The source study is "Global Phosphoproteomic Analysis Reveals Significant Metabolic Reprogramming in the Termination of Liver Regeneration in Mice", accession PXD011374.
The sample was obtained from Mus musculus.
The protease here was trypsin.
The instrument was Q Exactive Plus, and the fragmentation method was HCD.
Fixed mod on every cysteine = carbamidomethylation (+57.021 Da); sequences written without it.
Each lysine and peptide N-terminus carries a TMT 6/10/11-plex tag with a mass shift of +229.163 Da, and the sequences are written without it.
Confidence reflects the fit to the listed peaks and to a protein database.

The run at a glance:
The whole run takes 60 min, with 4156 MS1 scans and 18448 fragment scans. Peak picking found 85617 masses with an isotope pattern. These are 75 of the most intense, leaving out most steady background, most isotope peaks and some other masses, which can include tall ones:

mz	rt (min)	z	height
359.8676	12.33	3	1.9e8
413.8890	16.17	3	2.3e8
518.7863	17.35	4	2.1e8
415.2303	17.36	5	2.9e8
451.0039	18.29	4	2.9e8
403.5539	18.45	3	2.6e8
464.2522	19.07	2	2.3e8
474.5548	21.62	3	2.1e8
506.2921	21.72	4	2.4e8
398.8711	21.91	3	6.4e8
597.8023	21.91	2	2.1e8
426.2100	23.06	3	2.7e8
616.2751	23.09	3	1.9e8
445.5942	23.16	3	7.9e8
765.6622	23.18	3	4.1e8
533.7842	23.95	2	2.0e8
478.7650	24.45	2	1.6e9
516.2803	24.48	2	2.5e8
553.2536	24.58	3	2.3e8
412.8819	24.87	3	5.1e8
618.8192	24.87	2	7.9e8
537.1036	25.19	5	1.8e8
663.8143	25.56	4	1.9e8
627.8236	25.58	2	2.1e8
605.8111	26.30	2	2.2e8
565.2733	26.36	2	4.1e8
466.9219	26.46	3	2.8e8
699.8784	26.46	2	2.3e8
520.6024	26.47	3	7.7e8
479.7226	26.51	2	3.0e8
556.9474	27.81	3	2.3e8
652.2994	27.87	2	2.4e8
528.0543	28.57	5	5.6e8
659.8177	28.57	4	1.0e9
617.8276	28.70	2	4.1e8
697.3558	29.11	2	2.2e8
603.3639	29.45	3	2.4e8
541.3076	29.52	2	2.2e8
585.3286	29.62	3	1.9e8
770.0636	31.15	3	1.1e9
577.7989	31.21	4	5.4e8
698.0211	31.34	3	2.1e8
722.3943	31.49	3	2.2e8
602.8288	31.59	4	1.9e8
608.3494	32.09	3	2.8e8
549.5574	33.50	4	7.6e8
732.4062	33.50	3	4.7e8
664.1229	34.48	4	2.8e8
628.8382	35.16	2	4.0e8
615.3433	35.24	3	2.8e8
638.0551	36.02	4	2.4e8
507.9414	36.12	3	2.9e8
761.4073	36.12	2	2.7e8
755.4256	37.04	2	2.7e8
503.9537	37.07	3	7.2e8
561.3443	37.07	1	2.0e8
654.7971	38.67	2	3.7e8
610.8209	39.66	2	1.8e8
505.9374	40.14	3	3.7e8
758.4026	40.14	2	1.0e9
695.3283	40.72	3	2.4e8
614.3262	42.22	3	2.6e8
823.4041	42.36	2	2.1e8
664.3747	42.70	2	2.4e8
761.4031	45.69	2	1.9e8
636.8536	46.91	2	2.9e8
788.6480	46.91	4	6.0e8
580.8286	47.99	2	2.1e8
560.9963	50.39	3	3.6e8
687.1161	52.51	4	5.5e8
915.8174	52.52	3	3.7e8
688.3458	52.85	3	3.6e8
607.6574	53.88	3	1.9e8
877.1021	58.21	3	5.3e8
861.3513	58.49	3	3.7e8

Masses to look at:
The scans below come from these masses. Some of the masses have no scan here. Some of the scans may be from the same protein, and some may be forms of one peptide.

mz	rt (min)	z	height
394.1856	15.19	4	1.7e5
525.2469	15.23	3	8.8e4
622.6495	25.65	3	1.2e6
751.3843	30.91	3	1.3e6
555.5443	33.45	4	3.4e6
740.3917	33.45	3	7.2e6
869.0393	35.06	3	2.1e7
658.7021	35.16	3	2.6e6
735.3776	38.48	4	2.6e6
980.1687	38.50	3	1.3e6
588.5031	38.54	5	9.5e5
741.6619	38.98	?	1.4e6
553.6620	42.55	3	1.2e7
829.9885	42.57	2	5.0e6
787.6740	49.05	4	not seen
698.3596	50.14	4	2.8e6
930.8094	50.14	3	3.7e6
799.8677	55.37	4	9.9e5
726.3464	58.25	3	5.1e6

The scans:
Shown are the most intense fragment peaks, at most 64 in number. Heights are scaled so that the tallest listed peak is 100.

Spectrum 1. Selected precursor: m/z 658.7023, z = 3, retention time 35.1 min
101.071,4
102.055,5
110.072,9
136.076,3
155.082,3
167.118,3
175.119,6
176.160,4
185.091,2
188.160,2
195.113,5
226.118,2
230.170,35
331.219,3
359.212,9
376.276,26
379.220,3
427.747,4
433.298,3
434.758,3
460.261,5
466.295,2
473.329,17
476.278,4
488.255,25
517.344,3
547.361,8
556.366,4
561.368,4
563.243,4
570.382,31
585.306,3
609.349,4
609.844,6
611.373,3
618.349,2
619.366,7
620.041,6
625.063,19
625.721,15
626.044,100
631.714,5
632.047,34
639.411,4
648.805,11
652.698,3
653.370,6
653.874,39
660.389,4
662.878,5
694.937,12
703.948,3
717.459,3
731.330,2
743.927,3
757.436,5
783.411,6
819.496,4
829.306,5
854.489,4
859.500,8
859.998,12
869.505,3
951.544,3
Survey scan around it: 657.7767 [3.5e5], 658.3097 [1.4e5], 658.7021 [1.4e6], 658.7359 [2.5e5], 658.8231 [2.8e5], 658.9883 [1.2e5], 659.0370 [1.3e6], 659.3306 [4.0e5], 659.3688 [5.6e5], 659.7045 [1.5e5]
Matched peaks: imm(E) = 102.055 | internal-PP-CO = 167.118 | internal-PP = 195.113 | intact tag = 230.170 | a1 = 331.219 | b1 = 359.212 | y1 = 376.276 | a2 = 460.261 | y2 = 473.329 | b2 = 488.255 | y6-H3PO4(2+) = 547.361 | internal-TPK = 556.366 | y3 = 570.382 | b3 = 585.306 | b7(2+) = 619.366 | parent-H3PO4(3+) = 626.044 | y4-H3PO4 = 639.411 | parent-H2O(3+) = 652.698 | b8-H3PO4(2+) = 653.874 | y9-H3PO4(2+) = 694.937 | y9(2+) = 743.927 | b5 = 783.411
Peptide matches:
* EEPPTPKS[Phospho]PPK: secure

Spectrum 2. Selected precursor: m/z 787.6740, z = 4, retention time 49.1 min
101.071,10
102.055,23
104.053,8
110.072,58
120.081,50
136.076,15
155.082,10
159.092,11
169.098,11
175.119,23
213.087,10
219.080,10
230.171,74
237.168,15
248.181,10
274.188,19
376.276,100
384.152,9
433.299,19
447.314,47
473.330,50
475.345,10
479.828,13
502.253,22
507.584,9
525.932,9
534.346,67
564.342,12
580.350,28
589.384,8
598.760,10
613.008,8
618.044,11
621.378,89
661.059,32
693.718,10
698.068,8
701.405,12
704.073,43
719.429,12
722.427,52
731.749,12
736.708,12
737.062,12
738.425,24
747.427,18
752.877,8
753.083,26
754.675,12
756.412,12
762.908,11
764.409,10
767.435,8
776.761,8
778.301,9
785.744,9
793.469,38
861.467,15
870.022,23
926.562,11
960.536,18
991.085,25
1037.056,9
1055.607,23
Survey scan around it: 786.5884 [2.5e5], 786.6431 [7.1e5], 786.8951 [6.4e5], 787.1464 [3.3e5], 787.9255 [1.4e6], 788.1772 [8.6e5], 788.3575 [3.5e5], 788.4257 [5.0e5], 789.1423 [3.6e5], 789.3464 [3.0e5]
Matched peaks: imm(E) = 102.055 | imm(M) = 104.053 | intact tag = 230.171 | y1 = 376.276 | y2 = 447.314 | y3 = 534.346 | b10(3+) = 613.008 | y4 = 621.378 | b12(3+) = 693.718 | y5 = 722.427 | b14(3+) = 785.744 | y6 = 793.469 | b10-H3PO4(2+) = 870.022 | b11-H3PO4(2+) = 926.562 | b12-H3PO4(2+) = 991.085 | b13-H3PO4(2+) = 1055.607
Peptide matches:
* KAPKEELAS[Phospho]DLEEM[Oxidation]ATSSAK: secure

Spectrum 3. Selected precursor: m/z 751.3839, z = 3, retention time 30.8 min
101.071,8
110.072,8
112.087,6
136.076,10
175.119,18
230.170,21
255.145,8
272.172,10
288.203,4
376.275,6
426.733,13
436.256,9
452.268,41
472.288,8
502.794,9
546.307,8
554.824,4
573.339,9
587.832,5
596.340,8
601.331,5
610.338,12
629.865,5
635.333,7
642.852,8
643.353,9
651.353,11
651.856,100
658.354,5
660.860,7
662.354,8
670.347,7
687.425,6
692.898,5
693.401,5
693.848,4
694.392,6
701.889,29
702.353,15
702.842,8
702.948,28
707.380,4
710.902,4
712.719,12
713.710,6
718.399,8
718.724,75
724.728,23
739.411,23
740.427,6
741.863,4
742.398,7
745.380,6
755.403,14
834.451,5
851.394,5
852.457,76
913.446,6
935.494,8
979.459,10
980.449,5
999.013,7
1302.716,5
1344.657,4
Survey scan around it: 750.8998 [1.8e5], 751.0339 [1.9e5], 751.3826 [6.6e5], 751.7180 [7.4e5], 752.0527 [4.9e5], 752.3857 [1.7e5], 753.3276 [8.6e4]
Matched peaks: imm(Q) = 101.071 | imm(R-NH3) = 112.087 | y1 = 175.119 | intact tag = 230.170 | y2-NH3 = 255.145 | y2 = 272.172 | y8(2+) = 426.733 | b4(2+) = 452.268 | y4 = 472.288 | b5(2+) = 502.794 | b6(2+) = 546.307 | y5 = 601.331 | b7(2+) = 610.338 | b8-H3PO4(2+) = 651.856 | y6 = 658.354 | parent-H3PO4(3+) = 718.724 | parent-H2O(3+) = 745.380 | y7 = 755.403 | y8-H2O = 834.451 | y8 = 852.457 | y9-H3PO4 = 935.494 | b8-H3PO4 = 1302.716
Peptide matches:
* KSNDTSQT[Phospho]PPGETVPR: secure

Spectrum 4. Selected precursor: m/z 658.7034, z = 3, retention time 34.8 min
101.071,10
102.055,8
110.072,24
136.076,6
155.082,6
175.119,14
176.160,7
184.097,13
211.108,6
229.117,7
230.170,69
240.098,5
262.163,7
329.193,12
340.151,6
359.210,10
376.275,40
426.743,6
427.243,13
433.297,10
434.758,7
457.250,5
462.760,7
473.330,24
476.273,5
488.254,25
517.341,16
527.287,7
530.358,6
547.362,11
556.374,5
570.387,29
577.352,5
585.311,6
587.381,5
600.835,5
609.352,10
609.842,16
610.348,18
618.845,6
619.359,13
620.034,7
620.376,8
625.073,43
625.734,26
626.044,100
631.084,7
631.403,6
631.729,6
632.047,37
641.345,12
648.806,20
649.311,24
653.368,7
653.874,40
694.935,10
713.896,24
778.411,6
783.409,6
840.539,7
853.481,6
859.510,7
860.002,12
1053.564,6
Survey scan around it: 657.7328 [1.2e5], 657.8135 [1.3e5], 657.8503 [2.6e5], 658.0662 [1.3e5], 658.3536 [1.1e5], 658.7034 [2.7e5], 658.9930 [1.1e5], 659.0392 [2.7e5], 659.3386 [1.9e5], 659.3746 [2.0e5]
Same precursor as scan 1 and at about the same time. Shared peaks include that scan's b1, b2, b3, b5, b7(2+), y1, y2 and y3.
Matched peaks: imm(E) = 102.055 | intact tag = 230.170 | b1 = 359.210 | y1 = 376.275 | y2 = 473.330 | b2 = 488.254 | y6-H3PO4(2+) = 547.362 | y3 = 570.387 | b3 = 585.311 | b7-H2O(2+) = 610.348 | b7(2+) = 619.359 | parent-H3PO4(3+) = 626.044 | b8-H3PO4(2+) = 653.874 | y9-H3PO4(2+) = 694.935 | b5 = 783.409
Peptide matches:
* EEPPTPKS[Phospho]PPK: secure

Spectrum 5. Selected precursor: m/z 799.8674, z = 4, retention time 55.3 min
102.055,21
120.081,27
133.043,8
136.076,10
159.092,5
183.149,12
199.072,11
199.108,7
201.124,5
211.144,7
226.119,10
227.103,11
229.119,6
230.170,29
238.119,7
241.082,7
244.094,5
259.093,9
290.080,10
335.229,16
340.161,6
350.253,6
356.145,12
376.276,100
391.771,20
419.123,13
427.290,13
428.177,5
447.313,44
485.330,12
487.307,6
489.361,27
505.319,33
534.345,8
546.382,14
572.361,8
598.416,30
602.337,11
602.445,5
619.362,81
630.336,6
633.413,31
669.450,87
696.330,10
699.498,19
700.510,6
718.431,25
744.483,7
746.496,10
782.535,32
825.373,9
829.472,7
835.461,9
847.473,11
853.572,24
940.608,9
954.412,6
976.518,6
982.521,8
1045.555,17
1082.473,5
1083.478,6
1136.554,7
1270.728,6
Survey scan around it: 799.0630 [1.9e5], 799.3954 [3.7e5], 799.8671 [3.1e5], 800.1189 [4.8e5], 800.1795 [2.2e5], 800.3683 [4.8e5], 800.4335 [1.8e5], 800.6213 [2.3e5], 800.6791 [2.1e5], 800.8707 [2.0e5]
Matched peaks: imm(E) = 102.055 | imm(C(cam)) = 133.043 | internal-PE-CO = 199.108 | internal-EV-CO = 201.124 | internal-PE = 227.103 | internal-EV = 229.119 | intact tag = 230.170 | internal-EE-H2O = 241.082 | internal-EN = 244.094 | internal-EE = 259.093 | internal-EC = 290.080 | internal-PEE = 356.145 | y1 = 376.276 | internal-EEC = 419.123 | b3 = 485.330 | y2-H2O = 487.307 | y2 = 505.319 | b4 = 598.416 | y3-NH3 = 602.337 | y3 = 619.362 | b5 = 669.450 | y4 = 718.431 | b6 = 782.535 | y5 = 847.473 | b7 = 853.572 | b8 = 940.608 | y6 = 976.518 | y7 = 1136.554 | b11 = 1270.728
Peptide matches:
* LAALALASSENSS[Phospho]T[Phospho]PEECEEVNEK: outside chance
* LAALALASSENS[Phospho]ST[Phospho]PEECEEVNEK: outside chance
* LAALALASSENS[Phospho]S[Phospho]TPEECEEVNEK: outside chance
* LAALALASS[Phospho]ENSST[Phospho]PEECEEVNEK: outside chance

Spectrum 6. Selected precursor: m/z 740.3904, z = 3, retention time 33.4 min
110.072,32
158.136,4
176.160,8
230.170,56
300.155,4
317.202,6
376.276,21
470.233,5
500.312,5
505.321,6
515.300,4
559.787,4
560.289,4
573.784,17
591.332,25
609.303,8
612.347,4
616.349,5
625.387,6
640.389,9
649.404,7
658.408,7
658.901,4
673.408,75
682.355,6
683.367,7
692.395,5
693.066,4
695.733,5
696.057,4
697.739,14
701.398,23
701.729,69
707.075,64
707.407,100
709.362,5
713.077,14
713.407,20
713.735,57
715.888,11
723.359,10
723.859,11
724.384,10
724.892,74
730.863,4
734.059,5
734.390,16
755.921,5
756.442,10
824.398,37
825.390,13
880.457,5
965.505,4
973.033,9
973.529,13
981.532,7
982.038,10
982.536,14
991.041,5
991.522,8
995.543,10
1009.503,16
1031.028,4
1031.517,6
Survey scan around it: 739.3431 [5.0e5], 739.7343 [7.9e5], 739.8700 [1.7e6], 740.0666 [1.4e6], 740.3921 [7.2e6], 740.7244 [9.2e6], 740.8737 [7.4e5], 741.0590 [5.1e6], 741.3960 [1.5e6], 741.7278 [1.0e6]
Matched peaks: intact tag = 230.170 | b1 = 317.202 | y1 = 376.276 | y2 = 505.321 | b6(2+) = 591.332 | y8-H3PO4(2+) = 649.404 | y4 = 673.408 | b8(2+) = 683.367 | internal-KPST[Phospho] = 723.359 | b9-H3PO4(2+) = 724.892 | parent-H2O(3+) = 734.390 | y5-H3PO4 = 756.442 | b5 = 824.398
Peptide matches:
* STYQDKPST[Phospho]PAEK: probable
* STYQDKPS[Phospho]TPAEK: outside chance

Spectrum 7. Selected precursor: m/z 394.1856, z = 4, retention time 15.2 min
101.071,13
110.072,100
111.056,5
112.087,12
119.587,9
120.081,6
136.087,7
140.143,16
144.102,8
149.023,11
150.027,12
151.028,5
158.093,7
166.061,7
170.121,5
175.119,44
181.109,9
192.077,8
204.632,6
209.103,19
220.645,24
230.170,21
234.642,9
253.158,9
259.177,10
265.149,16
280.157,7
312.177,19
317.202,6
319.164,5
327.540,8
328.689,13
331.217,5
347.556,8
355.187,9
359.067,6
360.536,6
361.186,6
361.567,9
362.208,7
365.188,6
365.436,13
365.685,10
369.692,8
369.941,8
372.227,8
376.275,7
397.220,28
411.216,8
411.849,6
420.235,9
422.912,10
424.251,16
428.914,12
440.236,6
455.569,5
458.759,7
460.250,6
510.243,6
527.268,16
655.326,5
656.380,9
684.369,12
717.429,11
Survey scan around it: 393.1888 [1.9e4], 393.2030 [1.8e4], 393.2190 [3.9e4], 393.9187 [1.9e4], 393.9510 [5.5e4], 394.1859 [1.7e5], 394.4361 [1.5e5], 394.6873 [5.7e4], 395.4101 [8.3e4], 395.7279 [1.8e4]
Matched peaks: imm(Q) = 101.071 | imm(H) = 110.072 | imm(R-NH3) = 112.087 | imm(F) = 120.081 | y1-NH3 = 158.093 | y1 = 175.119 | intact tag = 230.170 | b2(2+) = 234.642 | y2 = 312.177 | y5-H2O(2+) = 319.164 | b1 = 331.217 | parent-H3PO4(4+) = 369.692 | parent-H3PO4(4+) 13C = 369.941 | b5-H3PO4(2+) = 411.216 | y3 = 440.236 | y4-NH3 = 510.243 | y4 = 527.268 | y5 = 655.326 | b4-H3PO4 = 684.369
Peptide matches:
* THS[Phospho]FHQSQHR: secure

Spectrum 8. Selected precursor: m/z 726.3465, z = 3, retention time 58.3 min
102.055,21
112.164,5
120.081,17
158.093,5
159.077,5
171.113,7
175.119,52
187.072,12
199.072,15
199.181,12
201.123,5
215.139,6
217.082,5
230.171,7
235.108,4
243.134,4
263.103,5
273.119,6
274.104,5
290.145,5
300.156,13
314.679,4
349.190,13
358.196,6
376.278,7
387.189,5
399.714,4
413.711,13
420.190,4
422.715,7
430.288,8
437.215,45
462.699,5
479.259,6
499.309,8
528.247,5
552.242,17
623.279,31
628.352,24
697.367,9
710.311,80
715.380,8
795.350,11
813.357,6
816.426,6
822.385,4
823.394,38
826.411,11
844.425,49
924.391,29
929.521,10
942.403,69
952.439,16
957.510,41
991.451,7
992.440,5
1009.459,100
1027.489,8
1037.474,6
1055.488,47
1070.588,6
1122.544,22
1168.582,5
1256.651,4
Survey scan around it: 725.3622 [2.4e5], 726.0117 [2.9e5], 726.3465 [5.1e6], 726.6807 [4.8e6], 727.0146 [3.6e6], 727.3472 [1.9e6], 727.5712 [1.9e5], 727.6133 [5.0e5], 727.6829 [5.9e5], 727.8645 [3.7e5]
Matched peaks: imm(E) = 102.055 | imm(F) = 120.081 | y1-NH3 = 158.093 | internal-SA = 159.077 | internal-IG = 171.113 | y1 = 175.119 | internal-GE = 187.072 | internal-ES-H2O = 199.072 | internal-LS = 201.123 | internal-EL-CO = 215.139 | internal-ES = 217.082 | intact tag = 230.171 | internal-DF-CO = 235.108 | internal-EL = 243.134 | internal-DF = 263.103 | y2-NH3 = 273.119 | internal-SAD = 274.104 | y2 = 290.145 | internal-IGE = 300.156 | internal-GELS = 387.189 | y3-NH3 = 420.190 | b2 = 430.288 | y3 = 437.215 | b3-H3PO4 = 499.309 | y4 = 552.242 | y5 = 623.279 | b4-H3PO4 = 628.352 | y6 = 710.311 | b5-H3PO4 = 715.380 | b5-H2O = 795.350 | b5 = 813.357 | y7 = 823.394 | b6-H3PO4 = 844.425 | b6-H2O = 924.391 | b6 = 942.403 | y8 = 952.439 | b7-H3PO4 = 957.510 | y9-H2O = 991.451 | y9-NH3 = 992.440 | y9 = 1009.459 | a7 = 1027.489 | b7-H2O = 1037.474 | b7 = 1055.488 | b8-H3PO4 = 1070.588 | y10 = 1122.544 | b8 = 1168.582 | b10-H3PO4 = 1256.651
Peptide matches:
* SLS[Phospho]ESELIGELSADFDR: probable

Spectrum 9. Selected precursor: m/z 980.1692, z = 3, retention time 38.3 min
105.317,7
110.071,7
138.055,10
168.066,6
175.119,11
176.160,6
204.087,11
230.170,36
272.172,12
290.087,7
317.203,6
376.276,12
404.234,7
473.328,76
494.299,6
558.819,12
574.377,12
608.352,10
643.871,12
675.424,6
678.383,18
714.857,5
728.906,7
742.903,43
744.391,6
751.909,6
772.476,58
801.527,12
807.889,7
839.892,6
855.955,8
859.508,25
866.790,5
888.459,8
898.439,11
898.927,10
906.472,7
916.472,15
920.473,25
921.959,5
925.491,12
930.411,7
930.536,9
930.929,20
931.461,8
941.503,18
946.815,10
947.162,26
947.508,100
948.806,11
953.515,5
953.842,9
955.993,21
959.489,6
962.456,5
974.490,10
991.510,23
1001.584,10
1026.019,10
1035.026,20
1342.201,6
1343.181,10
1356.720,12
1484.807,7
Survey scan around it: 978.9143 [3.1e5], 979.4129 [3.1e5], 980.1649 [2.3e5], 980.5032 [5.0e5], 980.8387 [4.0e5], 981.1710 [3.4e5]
Matched peaks: intact tag = 230.170 | b1 = 317.203 | y1 = 376.276 | b2 = 404.234 | y2 = 473.328 | b5(2+) = 494.299 | b6(2+) = 558.819 | y3 = 574.377 | b7(2+) = 608.352 | b8(2+) = 643.871 | y4 = 675.424 | b9-H3PO4(2+) = 678.383 | b10-H3PO4(2+) = 742.903 | y5 = 772.476 | b12-H3PO4(2+) = 855.955 | y6 = 859.508 | b13-H3PO4(2+) = 920.473 | parent-H3PO4(3+) = 947.508 | b14-H3PO4(2+) = 955.993 | parent-NH3(3+) = 974.490 | b15-H3PO4(2+) = 991.510 | y8 = 1001.584 | b16-H3PO4(2+) = 1035.026 | y11 = 1356.720 | b10-H3PO4 = 1484.807
Peptide matches:
* SSPKEEVAS[Phospho]EPEEAASPTTPK: secure

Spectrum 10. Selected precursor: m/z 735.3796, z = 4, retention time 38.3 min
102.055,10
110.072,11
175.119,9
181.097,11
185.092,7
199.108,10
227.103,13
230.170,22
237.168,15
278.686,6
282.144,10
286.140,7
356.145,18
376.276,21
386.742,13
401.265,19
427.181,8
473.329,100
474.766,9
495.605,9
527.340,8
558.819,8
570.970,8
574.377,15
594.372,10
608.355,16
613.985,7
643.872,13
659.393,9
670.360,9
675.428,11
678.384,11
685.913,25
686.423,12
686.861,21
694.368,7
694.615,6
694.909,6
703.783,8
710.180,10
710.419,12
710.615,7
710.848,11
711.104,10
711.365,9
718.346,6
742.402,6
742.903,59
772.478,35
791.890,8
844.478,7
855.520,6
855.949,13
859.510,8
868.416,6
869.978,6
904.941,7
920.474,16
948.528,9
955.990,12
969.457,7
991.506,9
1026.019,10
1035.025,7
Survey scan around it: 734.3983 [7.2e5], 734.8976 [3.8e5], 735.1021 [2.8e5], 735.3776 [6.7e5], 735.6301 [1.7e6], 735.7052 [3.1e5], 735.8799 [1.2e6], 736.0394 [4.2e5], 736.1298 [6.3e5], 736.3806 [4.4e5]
Same neutral mass as scan 9, in a different charge state and at about the same time. Recurring here: that scan's b7(2+), b8(2+), y1, y2, y3, y4, y5 and y6.
Matched peaks: imm(E) = 102.055 | internal-PT-H2O = 181.097 | internal-SP = 185.092 | internal-PT = 199.108 | internal-EP = 227.103 | intact tag = 230.170 | y2(2+) = 237.168 | y3-H2O(2+) = 278.686 | internal-SPT = 286.140 | internal-EPE = 356.145 | y1 = 376.276 | y5(2+) = 386.742 | internal-PEEA = 427.181 | y2 = 473.329 | b6(2+) = 558.819 | y3 = 574.377 | b7(2+) = 608.355 | b8(2+) = 643.872 | y4 = 675.428 | b9-H3PO4(2+) = 678.384 | b10-H3PO4(2+) = 742.903 | y5 = 772.478 | b10(2+) = 791.890 | b12-H3PO4(2+) = 855.949 | y6 = 859.510 | b12(2+) = 904.941 | b13-H3PO4(2+) = 920.474 | b14-H3PO4(2+) = 955.990 | b13(2+) = 969.457 | b15-H3PO4(2+) = 991.506 | b16-H3PO4(2+) = 1035.025
Peptide matches:
* SSPKEEVAS[Phospho]EPEEAASPTTPK: secure

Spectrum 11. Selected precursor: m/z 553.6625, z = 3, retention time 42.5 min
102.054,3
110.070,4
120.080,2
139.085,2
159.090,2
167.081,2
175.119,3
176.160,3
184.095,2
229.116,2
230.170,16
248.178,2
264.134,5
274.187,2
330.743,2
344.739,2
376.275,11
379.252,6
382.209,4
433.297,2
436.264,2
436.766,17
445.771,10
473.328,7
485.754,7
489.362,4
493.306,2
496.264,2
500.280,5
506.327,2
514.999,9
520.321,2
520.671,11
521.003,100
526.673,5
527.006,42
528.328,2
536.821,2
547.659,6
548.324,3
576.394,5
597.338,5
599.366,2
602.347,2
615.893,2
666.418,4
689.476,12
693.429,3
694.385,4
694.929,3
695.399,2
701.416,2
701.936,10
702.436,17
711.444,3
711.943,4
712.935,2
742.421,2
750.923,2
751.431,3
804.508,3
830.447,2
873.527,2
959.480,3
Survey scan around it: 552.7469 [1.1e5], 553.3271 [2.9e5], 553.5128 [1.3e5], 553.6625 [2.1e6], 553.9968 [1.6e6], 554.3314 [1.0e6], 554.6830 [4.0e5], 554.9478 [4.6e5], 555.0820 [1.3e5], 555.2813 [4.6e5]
Matched peaks: internal-DL = 229.116 | intact tag = 230.170 | b2(2+) = 344.739 | y1 = 376.275 | b3-H3PO4(2+) = 379.252 | b4-H3PO4(2+) = 436.766 | b4(2+) = 485.754 | y2 = 489.362 | b5-H3PO4(2+) = 493.306 | parent-H3PO4(3+) = 521.003 | b6-H3PO4(2+) = 536.821 | parent-H2O(3+) = 547.659 | y3 = 576.394 | y7-H3PO4(2+) = 615.893 | y4 = 689.476 | y5 = 804.508 | y6-H3PO4 = 873.527
Peptide matches:
* TKS[Phospho]DLSLK: probable

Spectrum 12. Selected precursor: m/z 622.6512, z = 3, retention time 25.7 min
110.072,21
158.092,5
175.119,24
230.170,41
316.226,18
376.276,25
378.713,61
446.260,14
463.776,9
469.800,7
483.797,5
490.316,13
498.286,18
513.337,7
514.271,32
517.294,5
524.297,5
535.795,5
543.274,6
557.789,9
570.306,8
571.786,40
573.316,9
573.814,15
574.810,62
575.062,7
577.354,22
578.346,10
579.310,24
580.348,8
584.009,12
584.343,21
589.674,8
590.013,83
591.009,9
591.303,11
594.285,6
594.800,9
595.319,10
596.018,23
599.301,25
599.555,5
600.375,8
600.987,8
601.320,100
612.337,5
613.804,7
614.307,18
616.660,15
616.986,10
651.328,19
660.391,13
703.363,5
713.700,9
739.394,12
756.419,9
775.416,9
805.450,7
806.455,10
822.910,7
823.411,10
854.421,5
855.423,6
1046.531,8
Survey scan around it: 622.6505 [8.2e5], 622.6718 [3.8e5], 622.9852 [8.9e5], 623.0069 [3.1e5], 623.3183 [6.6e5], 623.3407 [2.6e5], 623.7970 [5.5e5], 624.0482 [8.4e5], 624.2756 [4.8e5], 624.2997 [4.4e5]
Matched peaks: intact tag = 230.170 | y1 = 376.276 | b5(2+) = 378.713 | y2 = 490.316 | b8(2+) = 514.271 | b9(2+) = 571.786 | y3 = 577.354 | parent-CH4SO(3+) = 601.320 | y4-CH4SO = 660.391 | b5-NH3 = 739.394 | b5 = 756.419 | y5-CH4SO = 775.416 | y8-CH4SO = 1046.531
Peptide matches:
* RAPSDVGDDM[Oxidation]SNK: secure

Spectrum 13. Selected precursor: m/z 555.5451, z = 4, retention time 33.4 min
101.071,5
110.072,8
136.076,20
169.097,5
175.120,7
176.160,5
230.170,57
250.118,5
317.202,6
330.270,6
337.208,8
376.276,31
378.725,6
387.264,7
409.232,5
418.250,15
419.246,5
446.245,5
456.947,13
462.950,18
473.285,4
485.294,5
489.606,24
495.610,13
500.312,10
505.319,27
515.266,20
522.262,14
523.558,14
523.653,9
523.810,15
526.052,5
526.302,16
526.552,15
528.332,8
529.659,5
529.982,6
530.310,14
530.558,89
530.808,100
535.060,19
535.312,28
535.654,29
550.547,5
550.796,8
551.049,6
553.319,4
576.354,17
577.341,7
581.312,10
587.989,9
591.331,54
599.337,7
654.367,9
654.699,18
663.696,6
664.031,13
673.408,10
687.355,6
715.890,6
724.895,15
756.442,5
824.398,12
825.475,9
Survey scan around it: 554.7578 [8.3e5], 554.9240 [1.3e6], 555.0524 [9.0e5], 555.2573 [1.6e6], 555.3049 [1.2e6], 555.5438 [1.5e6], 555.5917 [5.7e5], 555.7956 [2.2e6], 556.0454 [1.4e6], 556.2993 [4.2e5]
Same neutral mass as scan 6, in a different charge state and at about the same time. The peaks in common include scan 6's b1, b5, b6(2+), y1, y2 and y4.
Matched peaks: imm(Q) = 101.071 | imm(Y) = 136.076 | intact tag = 230.170 | b1 = 317.202 | y4(2+) = 337.208 | y1 = 376.276 | y5-H3PO4(2+) = 378.725 | b2 = 418.250 | y2 = 505.319 | a3 = 553.319 | y3 = 576.354 | b3 = 581.312 | b6(2+) = 591.331 | y4 = 673.408 | b9-H3PO4(2+) = 724.895 | y5-H3PO4 = 756.442 | b5 = 824.398
Peptide matches:
* STYQDKPST[Phospho]PAEK: probable
* STYQDKPS[Phospho]TPAEK: outside chance

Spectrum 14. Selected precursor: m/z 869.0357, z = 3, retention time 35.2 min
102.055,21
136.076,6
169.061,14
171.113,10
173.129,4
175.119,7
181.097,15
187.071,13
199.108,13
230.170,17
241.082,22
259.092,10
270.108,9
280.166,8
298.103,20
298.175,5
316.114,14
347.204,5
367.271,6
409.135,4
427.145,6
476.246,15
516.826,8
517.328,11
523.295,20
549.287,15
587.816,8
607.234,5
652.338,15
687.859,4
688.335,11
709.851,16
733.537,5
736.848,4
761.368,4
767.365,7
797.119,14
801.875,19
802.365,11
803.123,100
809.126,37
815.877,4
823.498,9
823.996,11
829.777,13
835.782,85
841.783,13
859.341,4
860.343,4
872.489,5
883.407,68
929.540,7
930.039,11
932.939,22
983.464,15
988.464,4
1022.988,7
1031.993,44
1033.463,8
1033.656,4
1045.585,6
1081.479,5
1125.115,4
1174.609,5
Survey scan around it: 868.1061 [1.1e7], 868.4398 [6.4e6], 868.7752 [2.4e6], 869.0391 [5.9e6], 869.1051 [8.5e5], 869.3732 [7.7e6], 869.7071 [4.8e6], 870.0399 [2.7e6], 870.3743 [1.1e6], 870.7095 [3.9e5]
Matched peaks: -
Peptide matches: none found

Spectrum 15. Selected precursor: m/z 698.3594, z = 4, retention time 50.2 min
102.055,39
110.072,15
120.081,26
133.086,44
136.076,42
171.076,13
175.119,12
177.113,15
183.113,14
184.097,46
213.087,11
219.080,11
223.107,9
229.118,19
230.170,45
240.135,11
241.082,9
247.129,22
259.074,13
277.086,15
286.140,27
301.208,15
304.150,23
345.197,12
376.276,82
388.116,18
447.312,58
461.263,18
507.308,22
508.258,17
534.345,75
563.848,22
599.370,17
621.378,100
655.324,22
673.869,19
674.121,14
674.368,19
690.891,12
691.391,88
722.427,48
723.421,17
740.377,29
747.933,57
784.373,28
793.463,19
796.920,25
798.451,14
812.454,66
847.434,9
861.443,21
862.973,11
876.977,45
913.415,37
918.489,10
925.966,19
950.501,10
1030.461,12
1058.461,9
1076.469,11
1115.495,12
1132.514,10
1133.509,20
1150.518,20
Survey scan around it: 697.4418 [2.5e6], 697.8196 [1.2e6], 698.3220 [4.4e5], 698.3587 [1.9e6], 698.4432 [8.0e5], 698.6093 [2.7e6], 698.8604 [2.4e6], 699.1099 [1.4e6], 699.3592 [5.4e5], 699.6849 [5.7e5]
Compared with scan 2, this peptide measures about 357.26 Da lighter. Recurring here: that scan's y1, y2, y3, y4, y5 and y6.
Matched peaks: imm(E) = 102.055 | internal-M[Oxidation]A = 219.080 | internal-DL = 229.118 | intact tag = 230.170 | internal-EM[Oxidation]-H2O = 259.074 | internal-EM[Oxidation] = 277.086 | b1 = 301.208 | y1 = 376.276 | y2 = 447.312 | b5(2+) = 507.308 | y3 = 534.345 | b6(2+) = 563.848 | b7(2+) = 599.370 | y4 = 621.378 | parent-H3PO4(4+) = 673.869 | parent-H3PO4(4+) 13C = 674.121 | parent-H3PO4(4+) 13C2 = 674.368 | b9-H3PO4(2+) = 691.391 | y5 = 722.427 | b9(2+) = 740.377 | b10-H3PO4(2+) = 747.933 | y6 = 793.463 | b10(2+) = 796.920 | b11-H3PO4(2+) = 812.454 | b11(2+) = 861.443 | b12-H3PO4(2+) = 876.977 | b12(2+) = 925.966 | b13-H3PO4(2+) = 950.501
Peptide matches:
* APKEELAS[Phospho]DLEEM[Oxidation]ATSSAK: secure

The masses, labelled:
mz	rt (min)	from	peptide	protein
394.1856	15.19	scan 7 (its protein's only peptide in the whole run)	THS[Phospho]FHQSQHR	Pphln1 (rests on one peptide)
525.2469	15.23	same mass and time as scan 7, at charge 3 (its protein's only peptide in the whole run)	THS[Phospho]FHQSQHR	Pphln1 (rests on one peptide)
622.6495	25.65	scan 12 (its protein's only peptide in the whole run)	RAPSDVGDDM[Oxidation]SNK	Sdc4 (rests on one peptide)
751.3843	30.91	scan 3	KSNDTSQT[Phospho]PPGETVPR	Cast
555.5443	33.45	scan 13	STYQDKPST[Phospho]PAEK (site uncertain)	Cast
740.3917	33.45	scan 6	STYQDKPST[Phospho]PAEK (site uncertain)	Cast
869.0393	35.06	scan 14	unknown	-
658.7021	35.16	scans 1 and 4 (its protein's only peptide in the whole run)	EEPPTPKS[Phospho]PPK	Fmnl1 (rests on one peptide)
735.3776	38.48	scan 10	SSPKEEVAS[Phospho]EPEEAASPTTPK	Nop56
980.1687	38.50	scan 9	SSPKEEVAS[Phospho]EPEEAASPTTPK	Nop56
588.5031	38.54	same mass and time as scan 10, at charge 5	SSPKEEVAS[Phospho]EPEEAASPTTPK	Nop56
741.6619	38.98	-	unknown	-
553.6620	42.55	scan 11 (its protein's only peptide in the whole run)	TKS[Phospho]DLSLK	Tpcn1 (rests on one peptide)
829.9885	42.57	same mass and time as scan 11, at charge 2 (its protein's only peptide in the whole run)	TKS[Phospho]DLSLK	Tpcn1 (rests on one peptide)
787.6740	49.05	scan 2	KAPKEELAS[Phospho]DLEEM[Oxidation]ATSSAK	Nop56
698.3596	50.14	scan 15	APKEELAS[Phospho]DLEEM[Oxidation]ATSSAK	Nop56
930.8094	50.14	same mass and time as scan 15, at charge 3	APKEELAS[Phospho]DLEEM[Oxidation]ATSSAK	Nop56
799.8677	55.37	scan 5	LAALALASSENSS[Phospho]T[Phospho]PEECEEVNEK (site uncertain)	Nop56
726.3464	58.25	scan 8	SLS[Phospho]ESELIGELSADFDR	Cast

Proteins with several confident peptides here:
- Scans 2, 5, 9, 10 and 15: 4 peptides of Nucleolar protein 56 (Nop56, Q9D6Z1). These scans cover residues 454-477, 505-524 and 528-548 of its 580 residues.
- Scans 3, 6, 8 and 13: 3 peptides of Calpastatin (Cast, P51125). These scans cover residues 442-487 of its 788 residues.